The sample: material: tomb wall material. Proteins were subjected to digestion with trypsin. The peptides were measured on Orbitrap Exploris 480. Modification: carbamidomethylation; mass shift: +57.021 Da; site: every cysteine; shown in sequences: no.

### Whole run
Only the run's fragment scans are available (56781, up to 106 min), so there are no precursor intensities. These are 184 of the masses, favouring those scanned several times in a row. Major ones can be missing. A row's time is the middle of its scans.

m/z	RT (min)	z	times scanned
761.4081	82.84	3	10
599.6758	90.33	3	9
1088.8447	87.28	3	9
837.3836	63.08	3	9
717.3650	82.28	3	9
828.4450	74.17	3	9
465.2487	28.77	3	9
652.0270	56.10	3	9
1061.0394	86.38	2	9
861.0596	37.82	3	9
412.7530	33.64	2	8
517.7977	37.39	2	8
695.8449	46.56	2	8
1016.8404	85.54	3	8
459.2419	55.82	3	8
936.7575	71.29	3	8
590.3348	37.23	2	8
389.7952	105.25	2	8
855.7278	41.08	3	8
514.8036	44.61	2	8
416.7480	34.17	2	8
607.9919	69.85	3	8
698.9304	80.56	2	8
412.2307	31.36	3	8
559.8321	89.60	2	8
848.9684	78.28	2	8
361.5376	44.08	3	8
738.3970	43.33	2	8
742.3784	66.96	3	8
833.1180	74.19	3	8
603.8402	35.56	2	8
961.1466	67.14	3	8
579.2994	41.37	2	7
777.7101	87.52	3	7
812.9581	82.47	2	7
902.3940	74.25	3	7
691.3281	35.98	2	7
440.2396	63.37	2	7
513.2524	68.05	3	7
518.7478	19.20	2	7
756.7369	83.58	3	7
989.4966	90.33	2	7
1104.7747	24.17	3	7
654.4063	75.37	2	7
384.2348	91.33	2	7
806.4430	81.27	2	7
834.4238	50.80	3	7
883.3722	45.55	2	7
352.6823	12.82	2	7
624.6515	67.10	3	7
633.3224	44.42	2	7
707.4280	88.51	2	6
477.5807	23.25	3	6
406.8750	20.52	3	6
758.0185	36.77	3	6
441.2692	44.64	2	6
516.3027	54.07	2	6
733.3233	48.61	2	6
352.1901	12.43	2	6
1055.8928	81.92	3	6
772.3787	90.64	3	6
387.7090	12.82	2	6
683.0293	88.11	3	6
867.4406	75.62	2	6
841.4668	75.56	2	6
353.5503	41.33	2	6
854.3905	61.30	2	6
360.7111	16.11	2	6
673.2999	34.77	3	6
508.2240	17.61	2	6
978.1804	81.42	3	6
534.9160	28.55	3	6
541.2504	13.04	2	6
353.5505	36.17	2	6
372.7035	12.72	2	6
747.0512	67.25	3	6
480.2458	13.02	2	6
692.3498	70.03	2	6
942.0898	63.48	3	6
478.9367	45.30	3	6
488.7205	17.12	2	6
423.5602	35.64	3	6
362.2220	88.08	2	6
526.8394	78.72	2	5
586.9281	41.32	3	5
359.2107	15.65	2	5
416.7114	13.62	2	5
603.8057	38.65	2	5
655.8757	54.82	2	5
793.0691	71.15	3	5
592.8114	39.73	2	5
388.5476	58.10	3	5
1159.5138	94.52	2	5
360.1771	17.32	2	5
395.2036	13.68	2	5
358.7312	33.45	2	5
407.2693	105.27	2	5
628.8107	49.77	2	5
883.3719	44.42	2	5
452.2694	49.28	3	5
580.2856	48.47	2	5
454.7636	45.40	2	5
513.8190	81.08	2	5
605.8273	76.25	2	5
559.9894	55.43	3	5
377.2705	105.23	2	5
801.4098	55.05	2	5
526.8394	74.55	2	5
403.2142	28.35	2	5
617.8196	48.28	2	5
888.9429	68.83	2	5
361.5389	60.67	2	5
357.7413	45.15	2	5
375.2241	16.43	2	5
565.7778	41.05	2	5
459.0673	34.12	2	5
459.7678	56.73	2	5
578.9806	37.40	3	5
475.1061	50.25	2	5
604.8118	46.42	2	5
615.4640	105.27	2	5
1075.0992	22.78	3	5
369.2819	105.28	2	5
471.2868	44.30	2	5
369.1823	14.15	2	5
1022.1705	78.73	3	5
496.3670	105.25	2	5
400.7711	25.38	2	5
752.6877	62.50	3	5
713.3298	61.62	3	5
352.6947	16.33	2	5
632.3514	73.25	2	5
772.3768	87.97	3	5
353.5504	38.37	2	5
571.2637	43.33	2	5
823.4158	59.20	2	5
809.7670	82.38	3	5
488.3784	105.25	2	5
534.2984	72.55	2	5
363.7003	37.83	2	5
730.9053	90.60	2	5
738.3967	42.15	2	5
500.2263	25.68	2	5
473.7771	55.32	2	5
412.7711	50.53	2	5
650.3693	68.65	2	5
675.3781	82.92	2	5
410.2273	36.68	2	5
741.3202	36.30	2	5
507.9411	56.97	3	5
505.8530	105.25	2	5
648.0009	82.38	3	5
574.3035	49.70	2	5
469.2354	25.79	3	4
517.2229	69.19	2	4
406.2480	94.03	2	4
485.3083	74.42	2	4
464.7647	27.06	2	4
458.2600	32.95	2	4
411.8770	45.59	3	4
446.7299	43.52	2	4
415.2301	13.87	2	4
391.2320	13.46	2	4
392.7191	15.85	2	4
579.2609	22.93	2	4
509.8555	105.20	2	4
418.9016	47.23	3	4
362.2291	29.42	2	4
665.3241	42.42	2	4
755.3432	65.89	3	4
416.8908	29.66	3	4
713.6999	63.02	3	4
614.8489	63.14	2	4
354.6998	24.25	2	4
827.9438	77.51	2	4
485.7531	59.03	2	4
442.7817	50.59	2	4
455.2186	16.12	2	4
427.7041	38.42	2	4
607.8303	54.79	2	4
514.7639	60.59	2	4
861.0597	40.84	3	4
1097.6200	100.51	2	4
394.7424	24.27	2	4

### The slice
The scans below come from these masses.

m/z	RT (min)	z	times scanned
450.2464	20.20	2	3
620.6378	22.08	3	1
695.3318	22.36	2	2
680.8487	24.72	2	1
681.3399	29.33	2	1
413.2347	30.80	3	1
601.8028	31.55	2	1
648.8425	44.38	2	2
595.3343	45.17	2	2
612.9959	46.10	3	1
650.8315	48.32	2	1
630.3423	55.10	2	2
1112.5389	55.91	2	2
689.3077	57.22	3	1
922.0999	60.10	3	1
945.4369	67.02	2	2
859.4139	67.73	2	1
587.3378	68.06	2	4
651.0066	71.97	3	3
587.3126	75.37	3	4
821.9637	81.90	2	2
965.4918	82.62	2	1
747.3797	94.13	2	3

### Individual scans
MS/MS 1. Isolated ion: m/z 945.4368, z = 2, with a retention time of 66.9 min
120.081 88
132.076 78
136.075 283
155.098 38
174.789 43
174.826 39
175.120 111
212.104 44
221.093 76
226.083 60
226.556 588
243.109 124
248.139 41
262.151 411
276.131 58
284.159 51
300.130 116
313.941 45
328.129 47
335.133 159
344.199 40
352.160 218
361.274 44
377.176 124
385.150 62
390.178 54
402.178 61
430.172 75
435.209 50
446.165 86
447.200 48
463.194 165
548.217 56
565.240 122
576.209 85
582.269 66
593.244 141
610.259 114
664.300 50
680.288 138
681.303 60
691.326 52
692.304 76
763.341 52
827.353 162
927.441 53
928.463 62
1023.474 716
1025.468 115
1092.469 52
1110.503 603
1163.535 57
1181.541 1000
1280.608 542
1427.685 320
Possible peptides: unknown

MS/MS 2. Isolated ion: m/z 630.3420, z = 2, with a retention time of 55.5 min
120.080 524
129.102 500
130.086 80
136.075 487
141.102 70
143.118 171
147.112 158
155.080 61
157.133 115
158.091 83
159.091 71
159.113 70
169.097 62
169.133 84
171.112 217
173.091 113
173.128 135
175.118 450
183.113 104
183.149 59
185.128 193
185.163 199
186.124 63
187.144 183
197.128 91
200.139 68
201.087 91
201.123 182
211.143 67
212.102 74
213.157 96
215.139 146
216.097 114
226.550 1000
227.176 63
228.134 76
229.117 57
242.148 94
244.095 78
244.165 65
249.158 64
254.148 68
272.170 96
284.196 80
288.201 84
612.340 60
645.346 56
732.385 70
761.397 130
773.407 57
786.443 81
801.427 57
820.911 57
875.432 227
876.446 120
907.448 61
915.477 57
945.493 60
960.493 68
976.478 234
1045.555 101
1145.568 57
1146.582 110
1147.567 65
Possible peptides:
  IGLTNM[Oxidation]GATPLR (very strong, 98%)
Fragment annotation: a2 143.118; y1-NH3 158.091; b2 171.112; y1 175.118; b3 284.196; y2 288.201; y7 761.397; b9 875.432; y9 976.478; y11 1146.582

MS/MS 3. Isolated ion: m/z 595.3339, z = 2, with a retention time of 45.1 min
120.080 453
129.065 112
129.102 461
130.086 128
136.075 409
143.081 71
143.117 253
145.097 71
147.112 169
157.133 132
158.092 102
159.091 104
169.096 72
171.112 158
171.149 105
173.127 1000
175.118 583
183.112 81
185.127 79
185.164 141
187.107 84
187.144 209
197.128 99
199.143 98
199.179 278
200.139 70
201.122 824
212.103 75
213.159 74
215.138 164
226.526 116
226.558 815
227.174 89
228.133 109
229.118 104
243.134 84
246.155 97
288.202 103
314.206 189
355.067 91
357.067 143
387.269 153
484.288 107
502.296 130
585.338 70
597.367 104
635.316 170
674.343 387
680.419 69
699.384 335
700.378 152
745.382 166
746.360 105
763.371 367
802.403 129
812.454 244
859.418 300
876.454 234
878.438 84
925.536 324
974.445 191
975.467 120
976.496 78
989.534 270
Possible peptides:
  TVLIQEM[Oxidation]IAR (very strong, 99%)
Fragment annotation: y1-NH3 158.092; a2 173.127; y1 175.118; b2-H2O 183.112; b2 201.122; y2 246.155; b3 314.206; y5 635.316; y6 763.371; y7-CH4SO 812.454; y7 876.454; y8-CH4SO 925.536; y8 989.534

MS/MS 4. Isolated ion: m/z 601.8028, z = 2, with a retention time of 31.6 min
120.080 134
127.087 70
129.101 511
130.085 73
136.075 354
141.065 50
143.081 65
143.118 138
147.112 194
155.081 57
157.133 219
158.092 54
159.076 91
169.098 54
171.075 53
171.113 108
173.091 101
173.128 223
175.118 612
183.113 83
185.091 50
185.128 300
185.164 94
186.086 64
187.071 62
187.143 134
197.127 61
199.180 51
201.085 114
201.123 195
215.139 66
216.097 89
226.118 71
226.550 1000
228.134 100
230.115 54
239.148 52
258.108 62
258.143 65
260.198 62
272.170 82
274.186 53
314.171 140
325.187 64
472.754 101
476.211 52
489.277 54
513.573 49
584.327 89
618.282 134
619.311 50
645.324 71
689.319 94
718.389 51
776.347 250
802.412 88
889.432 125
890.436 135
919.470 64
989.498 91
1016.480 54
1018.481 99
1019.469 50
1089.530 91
Possible peptides:
  LAELSAAAGEDR (weak, 55%)
  LAELASAAGEDR (weak, 45%)
Fragment annotation for the first candidate: a2 157.133; y1-NH3 158.092; y1 175.118; b2 185.128; internal SAA 230.115; internal AGE 258.108; b3 314.171; y4 476.211; y6 618.282; y7 689.319; y8 776.347; y9 889.432; y9 M+1 890.436; y10 1018.481; y11 1089.530

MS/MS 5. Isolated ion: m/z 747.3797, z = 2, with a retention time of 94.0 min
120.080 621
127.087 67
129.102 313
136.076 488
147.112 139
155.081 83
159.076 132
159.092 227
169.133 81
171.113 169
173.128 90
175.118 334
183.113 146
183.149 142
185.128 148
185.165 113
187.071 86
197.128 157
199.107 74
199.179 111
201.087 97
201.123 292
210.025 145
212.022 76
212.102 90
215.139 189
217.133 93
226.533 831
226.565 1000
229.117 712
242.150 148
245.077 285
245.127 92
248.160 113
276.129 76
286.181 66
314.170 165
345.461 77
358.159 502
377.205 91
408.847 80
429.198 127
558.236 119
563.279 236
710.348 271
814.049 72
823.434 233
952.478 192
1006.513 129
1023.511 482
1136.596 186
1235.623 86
Possible peptides:
  IDEIAEIFWETK (very strong, 99%)
Fragment annotation: immonium F 120.080; y1-H2O 129.102; y1 147.112; immonium W 159.092; a2 201.123; b2 229.117; y2 248.160; internal EIA 314.170; b3 358.159; y3 377.205; internal DEIA 429.198; y4 563.279; y5 710.348; y6 823.434; y7 952.478; y8 1023.511; y9 1136.596

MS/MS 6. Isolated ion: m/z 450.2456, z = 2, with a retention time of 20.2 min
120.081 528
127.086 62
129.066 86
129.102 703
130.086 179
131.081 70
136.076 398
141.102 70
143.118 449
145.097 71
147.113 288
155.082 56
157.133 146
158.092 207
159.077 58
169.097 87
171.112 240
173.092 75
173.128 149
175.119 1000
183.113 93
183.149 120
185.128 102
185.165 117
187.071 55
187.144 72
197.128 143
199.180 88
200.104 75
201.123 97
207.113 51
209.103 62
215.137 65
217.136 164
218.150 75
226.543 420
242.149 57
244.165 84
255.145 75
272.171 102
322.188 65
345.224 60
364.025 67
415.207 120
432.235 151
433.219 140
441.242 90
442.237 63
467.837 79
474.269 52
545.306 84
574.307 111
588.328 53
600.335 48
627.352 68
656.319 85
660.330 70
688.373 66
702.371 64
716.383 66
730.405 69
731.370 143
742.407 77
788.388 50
Possible peptides: not identified

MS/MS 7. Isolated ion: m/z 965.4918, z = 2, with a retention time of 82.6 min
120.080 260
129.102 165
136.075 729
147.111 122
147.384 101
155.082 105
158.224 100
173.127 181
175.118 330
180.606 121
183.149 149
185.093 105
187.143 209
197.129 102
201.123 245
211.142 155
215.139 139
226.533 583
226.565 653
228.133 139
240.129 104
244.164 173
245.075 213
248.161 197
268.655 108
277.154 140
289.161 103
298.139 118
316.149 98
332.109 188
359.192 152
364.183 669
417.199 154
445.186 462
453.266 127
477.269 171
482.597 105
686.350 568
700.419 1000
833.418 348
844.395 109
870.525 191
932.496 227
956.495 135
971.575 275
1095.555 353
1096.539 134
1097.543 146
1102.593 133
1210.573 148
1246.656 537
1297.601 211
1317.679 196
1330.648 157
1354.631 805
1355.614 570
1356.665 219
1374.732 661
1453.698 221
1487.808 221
Possible peptides:
  SLYLVGSDYVFPQTANR (very strong, 99%)
Fragment annotation: immonium F 120.080; immonium Y 136.075; a2 173.127; y1 175.118; b2 201.123; y2 289.161; b3 364.183; b4 477.269; y6 686.350; y7 833.418; y8 932.496; precursor-H2O++ 956.495; y9 1095.555; b10 1097.543; y10 1210.573; y11 1297.601; y12 1354.631; y13 1453.698

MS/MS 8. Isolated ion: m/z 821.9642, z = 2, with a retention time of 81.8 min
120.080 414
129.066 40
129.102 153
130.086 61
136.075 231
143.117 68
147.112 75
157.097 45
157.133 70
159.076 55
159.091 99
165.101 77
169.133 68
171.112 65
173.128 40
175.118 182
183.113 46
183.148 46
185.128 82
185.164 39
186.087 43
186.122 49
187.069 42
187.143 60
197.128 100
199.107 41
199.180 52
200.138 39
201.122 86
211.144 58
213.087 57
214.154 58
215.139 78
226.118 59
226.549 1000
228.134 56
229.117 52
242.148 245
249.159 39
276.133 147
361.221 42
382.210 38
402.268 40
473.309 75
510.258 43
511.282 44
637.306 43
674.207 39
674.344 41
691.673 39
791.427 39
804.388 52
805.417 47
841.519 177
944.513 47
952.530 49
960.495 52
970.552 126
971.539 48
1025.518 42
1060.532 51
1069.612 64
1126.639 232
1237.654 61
Possible peptides:
  AGIFQGVEPTAVAALAK (very strong, 99%)
Fragment annotation: immonium F 120.080; b2 129.066; y1-H2O 129.102; y1-NH3 130.086; y1 147.112; y2-H2O 200.138; y2-NH3 201.122; a3 214.154; b3 242.148; y4 402.268; y5 473.309; internal PTAVAA 511.282; y10 970.552; y11 1069.612; y12 1126.639

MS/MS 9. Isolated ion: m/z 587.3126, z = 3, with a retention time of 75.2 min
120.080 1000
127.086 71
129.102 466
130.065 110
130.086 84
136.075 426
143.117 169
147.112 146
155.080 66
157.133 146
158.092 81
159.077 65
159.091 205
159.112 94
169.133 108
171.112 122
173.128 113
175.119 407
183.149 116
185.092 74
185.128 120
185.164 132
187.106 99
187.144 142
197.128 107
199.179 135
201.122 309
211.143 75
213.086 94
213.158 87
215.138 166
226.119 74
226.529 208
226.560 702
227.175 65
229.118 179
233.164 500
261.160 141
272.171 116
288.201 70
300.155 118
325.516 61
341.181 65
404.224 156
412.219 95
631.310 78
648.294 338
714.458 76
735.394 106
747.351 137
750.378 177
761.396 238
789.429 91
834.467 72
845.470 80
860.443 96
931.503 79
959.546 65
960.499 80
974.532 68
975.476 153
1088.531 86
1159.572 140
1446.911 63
Possible peptides:
  FLPDKAIDLVDEAASR (very strong, 99%)
Fragment annotation: immonium F 120.080; y1-NH3 158.092; y1 175.119; a2 233.164; b2 261.160; internal AID 300.155; internal PDK 341.181; y4 404.224; internal PDKA 412.219; y6 648.294; y7 747.351; y14++ 750.378; y8 860.443; y9 975.476; y11 1159.572

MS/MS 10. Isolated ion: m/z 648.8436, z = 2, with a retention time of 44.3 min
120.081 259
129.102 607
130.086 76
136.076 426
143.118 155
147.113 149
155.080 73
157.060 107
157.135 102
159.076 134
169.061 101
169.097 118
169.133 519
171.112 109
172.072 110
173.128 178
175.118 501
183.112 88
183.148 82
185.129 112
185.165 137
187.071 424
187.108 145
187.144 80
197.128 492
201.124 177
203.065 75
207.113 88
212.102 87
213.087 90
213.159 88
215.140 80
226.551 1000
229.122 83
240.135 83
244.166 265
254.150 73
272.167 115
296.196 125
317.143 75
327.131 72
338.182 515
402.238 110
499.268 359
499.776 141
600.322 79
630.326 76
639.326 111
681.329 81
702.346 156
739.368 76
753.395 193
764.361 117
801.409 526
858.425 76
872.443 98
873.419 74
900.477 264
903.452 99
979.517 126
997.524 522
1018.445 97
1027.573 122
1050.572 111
Possible peptides:
  EGLPVVNADGTPK (very strong, 99%)
Fragment annotation: y1-H2O 129.102; y1-NH3 130.086; y1 147.113; a2 159.076; b2-H2O 169.061; b2 187.071; y2 244.166; internal PVV 296.196; y4 402.238; y10++ 499.268; y7 702.346; y8 801.409; y9 900.477; y10-H2O 979.517; y10 997.524

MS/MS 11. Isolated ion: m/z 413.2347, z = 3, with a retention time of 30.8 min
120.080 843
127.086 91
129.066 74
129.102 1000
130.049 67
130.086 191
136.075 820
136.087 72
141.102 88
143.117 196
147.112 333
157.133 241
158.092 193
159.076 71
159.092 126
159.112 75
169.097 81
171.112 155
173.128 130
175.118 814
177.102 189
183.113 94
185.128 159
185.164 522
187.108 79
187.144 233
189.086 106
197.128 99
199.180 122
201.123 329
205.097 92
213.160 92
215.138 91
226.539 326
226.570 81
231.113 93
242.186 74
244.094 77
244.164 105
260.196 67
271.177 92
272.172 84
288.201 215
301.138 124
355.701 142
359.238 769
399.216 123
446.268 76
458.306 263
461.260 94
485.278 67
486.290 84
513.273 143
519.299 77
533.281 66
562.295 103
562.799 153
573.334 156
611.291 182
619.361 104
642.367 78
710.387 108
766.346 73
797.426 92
Possible peptides:
  LVDLSHAQNIK (very strong, 99%)
Fragment annotation: y1-H2O 129.102; y1-NH3 130.086; y1 147.112; a2 185.164; b2 213.160; y2-H2O 242.186; y2 260.196; y6++ 355.701; y7++ 399.216; y9++ 513.273; y10++ 562.799; y5 573.334; y6 710.387; y7 797.426

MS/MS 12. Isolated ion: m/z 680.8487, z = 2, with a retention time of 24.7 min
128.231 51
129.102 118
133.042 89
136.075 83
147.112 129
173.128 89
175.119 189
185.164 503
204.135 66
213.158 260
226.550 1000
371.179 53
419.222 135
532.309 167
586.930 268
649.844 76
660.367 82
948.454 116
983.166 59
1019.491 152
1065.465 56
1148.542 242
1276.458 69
Possible peptides:
  IVEACQQLGSAGK (very strong, 99%)
Fragment annotation: y1-H2O 129.102; immonium C(cam) 133.042; y1 147.112; a2 185.164; y2 204.135; b2 213.158; y5 419.222; y6 532.309; y7 660.367; y9 948.454; y10 1019.491; y11 1148.542

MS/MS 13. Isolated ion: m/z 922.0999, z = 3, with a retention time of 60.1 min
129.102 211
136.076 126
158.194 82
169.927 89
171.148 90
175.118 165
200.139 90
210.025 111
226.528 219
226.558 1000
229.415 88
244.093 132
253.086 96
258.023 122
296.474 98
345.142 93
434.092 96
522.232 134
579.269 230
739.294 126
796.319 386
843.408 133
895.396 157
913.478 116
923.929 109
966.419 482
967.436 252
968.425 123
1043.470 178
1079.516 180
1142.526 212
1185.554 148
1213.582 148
Possible peptides:
  INENRTDEAVATGADQIAVGCPFCR (strong, 90%)
Fragment annotation: y1 175.118; a2 200.139; internal NE 244.093; b9++ 522.232; y4 579.269; y5 739.294; y6 796.319; b7 843.408; y7 895.396; y8 966.419; b9 1043.470; y9 1079.516; b10 1142.526; b11 1213.582

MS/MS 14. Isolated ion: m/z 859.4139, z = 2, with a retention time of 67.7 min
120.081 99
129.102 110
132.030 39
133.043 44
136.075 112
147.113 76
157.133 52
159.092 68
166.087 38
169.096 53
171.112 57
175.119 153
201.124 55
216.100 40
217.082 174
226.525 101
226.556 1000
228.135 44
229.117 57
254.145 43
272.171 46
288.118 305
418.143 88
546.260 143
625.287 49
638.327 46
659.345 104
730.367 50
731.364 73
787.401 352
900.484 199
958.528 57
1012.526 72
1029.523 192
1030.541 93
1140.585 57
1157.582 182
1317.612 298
Possible peptides: none found

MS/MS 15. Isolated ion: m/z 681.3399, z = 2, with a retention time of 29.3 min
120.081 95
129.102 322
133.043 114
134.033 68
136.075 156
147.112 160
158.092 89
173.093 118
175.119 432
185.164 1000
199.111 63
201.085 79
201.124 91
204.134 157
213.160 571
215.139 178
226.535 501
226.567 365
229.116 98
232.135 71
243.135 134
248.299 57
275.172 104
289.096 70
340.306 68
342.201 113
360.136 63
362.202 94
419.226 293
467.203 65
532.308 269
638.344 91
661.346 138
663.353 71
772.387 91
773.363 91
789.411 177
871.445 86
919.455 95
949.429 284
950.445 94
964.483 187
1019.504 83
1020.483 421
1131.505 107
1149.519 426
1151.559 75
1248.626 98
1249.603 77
Against scan 12, this peptide measures about 0.98 Da heavier. The peaks in common include that scan's b2, y1, y2, y5 and y6. Shifted by that mass: scan 12's y7 to 661.346, y9 to 949.429, y10 to 1020.483, y11 to 1149.519.
Possible peptides:
  IVEACQQ[Deamidated]LGSAGK (very strong, 98%)
Fragment annotation: y1-H2O 129.102; immonium C(cam) 133.043; y1 147.112; internal EA-CO 173.093; a2 185.164; internal EA 201.085; internal VE-CO 201.124; y2 204.134; b2 213.160; internal Q[Deamidated]L-CO 215.139; internal VE 229.116; internal Q[Deamidated]L 243.135; y3 275.172; internal CQ 289.096; b3 342.201; internal ACQ 360.136; y4 362.202; y5 419.226; y6 532.308; y7 661.346; y8-NH3 772.387; y8 789.411; y9 949.429; y10 1020.483; y11-H2O 1131.505; y11 1149.519

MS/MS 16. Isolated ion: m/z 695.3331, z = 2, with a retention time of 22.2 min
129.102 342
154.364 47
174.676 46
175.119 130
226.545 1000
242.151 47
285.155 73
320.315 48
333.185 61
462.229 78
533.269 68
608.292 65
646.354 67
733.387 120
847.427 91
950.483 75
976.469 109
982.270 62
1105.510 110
Possible peptides:
  GVQEENSLAETGR (very strong, 99%)
Fragment annotation: a2 129.102; y1 175.119; b3 285.155; y3 333.185; y4 462.229; y5 533.269; y6 646.354; y7 733.387; y8 847.427; y9 976.469; y10 1105.510

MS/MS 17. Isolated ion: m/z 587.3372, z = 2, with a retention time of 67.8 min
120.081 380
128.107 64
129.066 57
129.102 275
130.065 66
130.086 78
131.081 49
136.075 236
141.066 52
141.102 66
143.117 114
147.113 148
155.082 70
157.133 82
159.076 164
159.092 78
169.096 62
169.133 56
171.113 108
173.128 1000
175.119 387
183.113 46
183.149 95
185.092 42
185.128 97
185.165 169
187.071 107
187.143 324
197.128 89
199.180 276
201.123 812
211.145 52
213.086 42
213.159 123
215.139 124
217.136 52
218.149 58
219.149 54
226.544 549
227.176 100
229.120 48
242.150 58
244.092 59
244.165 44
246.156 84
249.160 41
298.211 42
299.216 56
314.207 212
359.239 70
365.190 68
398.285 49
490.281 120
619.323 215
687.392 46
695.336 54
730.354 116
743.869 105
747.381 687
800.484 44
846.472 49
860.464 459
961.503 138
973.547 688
Against scan 3, this peptide measures about 15.99 Da lighter. The peaks in common include that scan's b2, b3, y1 and y2. Moved by the same mass: that scan's y5 to 619.323, y6 to 747.381, y7 to 860.464, y8 to 973.547.
Possible peptides:
  TVLIQEMIAR (very strong, 99%)
Fragment annotation: internal IA-CO 157.133; a2 173.128; y1 175.119; b2-H2O 183.113; internal IA 185.128; internal VL-CO 185.165; internal LI-CO 199.180; b2 201.123; internal VL 213.159; internal LI 227.176; internal IQ 242.150; y2 246.156; b3 314.207; y3 359.239; y6-H2O++ 365.190; y4 490.281; y5 619.323; y6-NH3 730.354; y6 747.381; y7 860.464; y8 973.547

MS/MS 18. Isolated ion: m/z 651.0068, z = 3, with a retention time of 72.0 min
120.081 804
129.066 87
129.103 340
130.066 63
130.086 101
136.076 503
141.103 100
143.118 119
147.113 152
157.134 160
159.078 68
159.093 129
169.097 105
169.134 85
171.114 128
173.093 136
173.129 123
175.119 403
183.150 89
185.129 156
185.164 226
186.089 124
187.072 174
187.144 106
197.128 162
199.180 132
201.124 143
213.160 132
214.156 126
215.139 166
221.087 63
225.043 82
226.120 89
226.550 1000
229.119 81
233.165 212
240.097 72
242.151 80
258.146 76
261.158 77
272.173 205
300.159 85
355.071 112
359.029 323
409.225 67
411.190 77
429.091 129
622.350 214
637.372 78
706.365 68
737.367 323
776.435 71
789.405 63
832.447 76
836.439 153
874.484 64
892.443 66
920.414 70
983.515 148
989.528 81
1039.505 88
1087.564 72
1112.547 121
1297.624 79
Possible peptides:
  QLGELLGQEFVDGGVHPR (very strong, 99%)
Fragment annotation: immonium F 120.081; y1 175.119; a2 214.156; b2 242.151; y2 272.173; internal LGE 300.159; y3 409.225; b4-NH3 411.190; y6 622.350; y7 737.367; y8 836.439; y9 983.515; y10 1112.547; y12 1297.624

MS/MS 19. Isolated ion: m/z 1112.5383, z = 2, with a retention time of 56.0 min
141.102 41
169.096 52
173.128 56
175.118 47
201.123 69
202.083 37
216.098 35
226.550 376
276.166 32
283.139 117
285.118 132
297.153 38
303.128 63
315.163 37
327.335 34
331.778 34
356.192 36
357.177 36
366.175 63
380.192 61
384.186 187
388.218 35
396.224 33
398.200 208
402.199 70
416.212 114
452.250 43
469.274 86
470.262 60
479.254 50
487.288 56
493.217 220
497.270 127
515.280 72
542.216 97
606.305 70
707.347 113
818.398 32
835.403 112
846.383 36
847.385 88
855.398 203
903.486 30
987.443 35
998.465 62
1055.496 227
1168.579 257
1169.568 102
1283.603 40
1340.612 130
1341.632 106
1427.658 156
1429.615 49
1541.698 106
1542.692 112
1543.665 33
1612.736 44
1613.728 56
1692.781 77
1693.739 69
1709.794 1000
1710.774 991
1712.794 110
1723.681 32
Possible peptides:
  VTGGSIPANSGDLGYQTIGCTR (very strong, 99%)
Fragment annotation: internal PA-CO 141.102; internal PA 169.096; a2 173.128; y1 175.118; b2 201.123; internal NS 202.083; internal TGG 216.098; y2 276.166; internal PAN 283.139; b4-H2O 297.153; internal TGGS 303.128; b4 315.163; b5-H2O 384.186; internal IPAN 396.224; b5 402.199; a6 487.288; y4 493.217; b6-H2O 497.270; b6 515.280; internal PANSGD 542.216; y5 606.305; y6 707.347; y7 835.403; y16-H2O++ 846.383; y16++ 855.398; y8 998.465; y9 1055.496; y10 1168.579; b13 1169.568; y11 1283.603; y12 1340.612; y13 1427.658; y14 1541.698; y14 M+1 1542.692; y15 1612.736; y15 M+1 1613.728; y16-NH3 1692.781; y16 1709.794

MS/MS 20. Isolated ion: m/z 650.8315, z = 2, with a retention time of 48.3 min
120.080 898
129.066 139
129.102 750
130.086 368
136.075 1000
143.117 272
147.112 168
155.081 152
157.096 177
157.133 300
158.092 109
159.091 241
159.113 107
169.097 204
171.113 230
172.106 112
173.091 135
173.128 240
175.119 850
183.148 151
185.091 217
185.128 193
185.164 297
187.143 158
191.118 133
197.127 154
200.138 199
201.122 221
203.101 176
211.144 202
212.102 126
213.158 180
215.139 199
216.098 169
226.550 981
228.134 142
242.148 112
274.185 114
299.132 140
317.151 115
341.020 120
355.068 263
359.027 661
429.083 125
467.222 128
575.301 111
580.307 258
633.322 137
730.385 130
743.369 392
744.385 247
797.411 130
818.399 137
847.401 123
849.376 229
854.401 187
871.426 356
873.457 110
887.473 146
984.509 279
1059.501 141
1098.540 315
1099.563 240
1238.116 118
Possible peptides:
  TTNLQYIYER (very strong, 99%)
Fragment annotation: immonium Y 136.075; y1-NH3 158.092; y1 175.119; b2-H2O 185.091; b2 203.101; b3-H2O 299.132; y3 467.222; y4 580.307; y5 743.369; y6-NH3 854.401; y6 871.426; y7 984.509; y8 1098.540

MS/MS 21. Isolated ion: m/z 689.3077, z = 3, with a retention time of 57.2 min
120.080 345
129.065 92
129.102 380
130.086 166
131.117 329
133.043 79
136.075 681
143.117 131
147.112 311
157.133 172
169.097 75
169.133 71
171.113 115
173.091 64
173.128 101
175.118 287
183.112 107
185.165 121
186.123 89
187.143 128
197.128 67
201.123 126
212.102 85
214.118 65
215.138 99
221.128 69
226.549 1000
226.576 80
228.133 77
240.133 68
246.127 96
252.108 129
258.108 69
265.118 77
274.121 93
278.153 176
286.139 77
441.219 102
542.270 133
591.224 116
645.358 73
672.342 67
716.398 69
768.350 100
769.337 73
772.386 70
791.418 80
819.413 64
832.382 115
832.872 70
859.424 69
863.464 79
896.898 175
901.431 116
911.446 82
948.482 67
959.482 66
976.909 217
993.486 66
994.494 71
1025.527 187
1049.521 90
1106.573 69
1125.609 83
Possible peptides:
  LCEQAERYDEMVTYMK (very strong, 99%)
Fragment annotation: y1-H2O 129.102; y1-NH3 130.086; immonium C(cam) 133.043; immonium Y 136.075; y1 147.112; a2 246.127; b2 274.121; y2 278.153; y3 441.219; y4 542.270; y12++ 768.350; y6 772.386; y13++ 832.382; y14++ 896.898; y7 901.431; y15++ 976.909

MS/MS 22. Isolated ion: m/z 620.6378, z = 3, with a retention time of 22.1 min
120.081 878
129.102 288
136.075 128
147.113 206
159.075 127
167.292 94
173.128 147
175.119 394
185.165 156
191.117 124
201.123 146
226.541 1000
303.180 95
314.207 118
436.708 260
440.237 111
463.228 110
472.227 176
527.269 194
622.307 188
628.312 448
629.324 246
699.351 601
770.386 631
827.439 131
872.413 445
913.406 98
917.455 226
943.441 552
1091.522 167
Possible peptides:
  LTREEQDAFAATSHQR (very strong, 99%)
Fragment annotation: immonium F 120.081; y1 175.119; y2 303.180; b7++ 436.708; y3 440.237; b8-H2O++ 463.228; b8++ 472.227; y4 527.269; y5 628.312; b5 629.324; y6 699.351; y7 770.386; b7 872.413; y8 917.455; b8 943.441

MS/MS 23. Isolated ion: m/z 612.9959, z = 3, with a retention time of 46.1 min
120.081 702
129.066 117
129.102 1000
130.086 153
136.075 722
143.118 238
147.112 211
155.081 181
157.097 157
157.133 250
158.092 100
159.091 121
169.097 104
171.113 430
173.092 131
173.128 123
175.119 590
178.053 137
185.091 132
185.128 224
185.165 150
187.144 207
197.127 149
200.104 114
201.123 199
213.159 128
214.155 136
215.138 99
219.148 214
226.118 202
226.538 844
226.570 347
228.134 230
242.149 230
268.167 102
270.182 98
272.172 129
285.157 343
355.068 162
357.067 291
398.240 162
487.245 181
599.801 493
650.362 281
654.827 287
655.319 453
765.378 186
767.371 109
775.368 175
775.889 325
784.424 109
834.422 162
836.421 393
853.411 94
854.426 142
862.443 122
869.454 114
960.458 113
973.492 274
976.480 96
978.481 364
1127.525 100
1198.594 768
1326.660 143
Possible peptides:
  IGVQIQPQHADYAQIR (very strong, 99%)
Fragment annotation: immonium Y 136.075; a2 143.118; y1-NH3 158.092; b2 171.113; y1 175.119; b3 270.182; internal GVQ 285.157; b4 398.240; y8++ 487.245; y10++ 599.801; y5 650.362; y11-H2O++ 654.827; y11-NH3++ 655.319; y6 765.378; y13-NH3++ 775.889; y7 836.421; y15++ 862.443; y8 973.492; y10 1198.594; y11 1326.660

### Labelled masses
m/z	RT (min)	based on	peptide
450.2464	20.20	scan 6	unknown
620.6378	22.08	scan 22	LTREEQDAFAATSHQR
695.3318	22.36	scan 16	GVQEENSLAETGR
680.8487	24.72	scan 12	IVEACQQLGSAGK
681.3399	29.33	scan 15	IVEACQQ[Deamidated]LGSAGK
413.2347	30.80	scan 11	LVDLSHAQNIK
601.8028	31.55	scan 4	LAELSAAAGEDR (uncertain)
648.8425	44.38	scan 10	EGLPVVNADGTPK
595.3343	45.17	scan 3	TVLIQEM[Oxidation]IAR
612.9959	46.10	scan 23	IGVQIQPQHADYAQIR
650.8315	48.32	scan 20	TTNLQYIYER
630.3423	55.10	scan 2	IGLTNM[Oxidation]GATPLR
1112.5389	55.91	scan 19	VTGGSIPANSGDLGYQTIGCTR
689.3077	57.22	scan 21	LCEQAERYDEMVTYMK
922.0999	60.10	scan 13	INENRTDEAVATGADQIAVGCPFCR
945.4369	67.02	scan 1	unknown
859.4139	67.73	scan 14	unknown
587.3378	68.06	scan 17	TVLIQEMIAR
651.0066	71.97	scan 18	QLGELLGQEFVDGGVHPR
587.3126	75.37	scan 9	FLPDKAIDLVDEAASR
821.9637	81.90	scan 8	AGIFQGVEPTAVAALAK
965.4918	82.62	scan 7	SLYLVGSDYVFPQTANR
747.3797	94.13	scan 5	IDEIAEIFWETK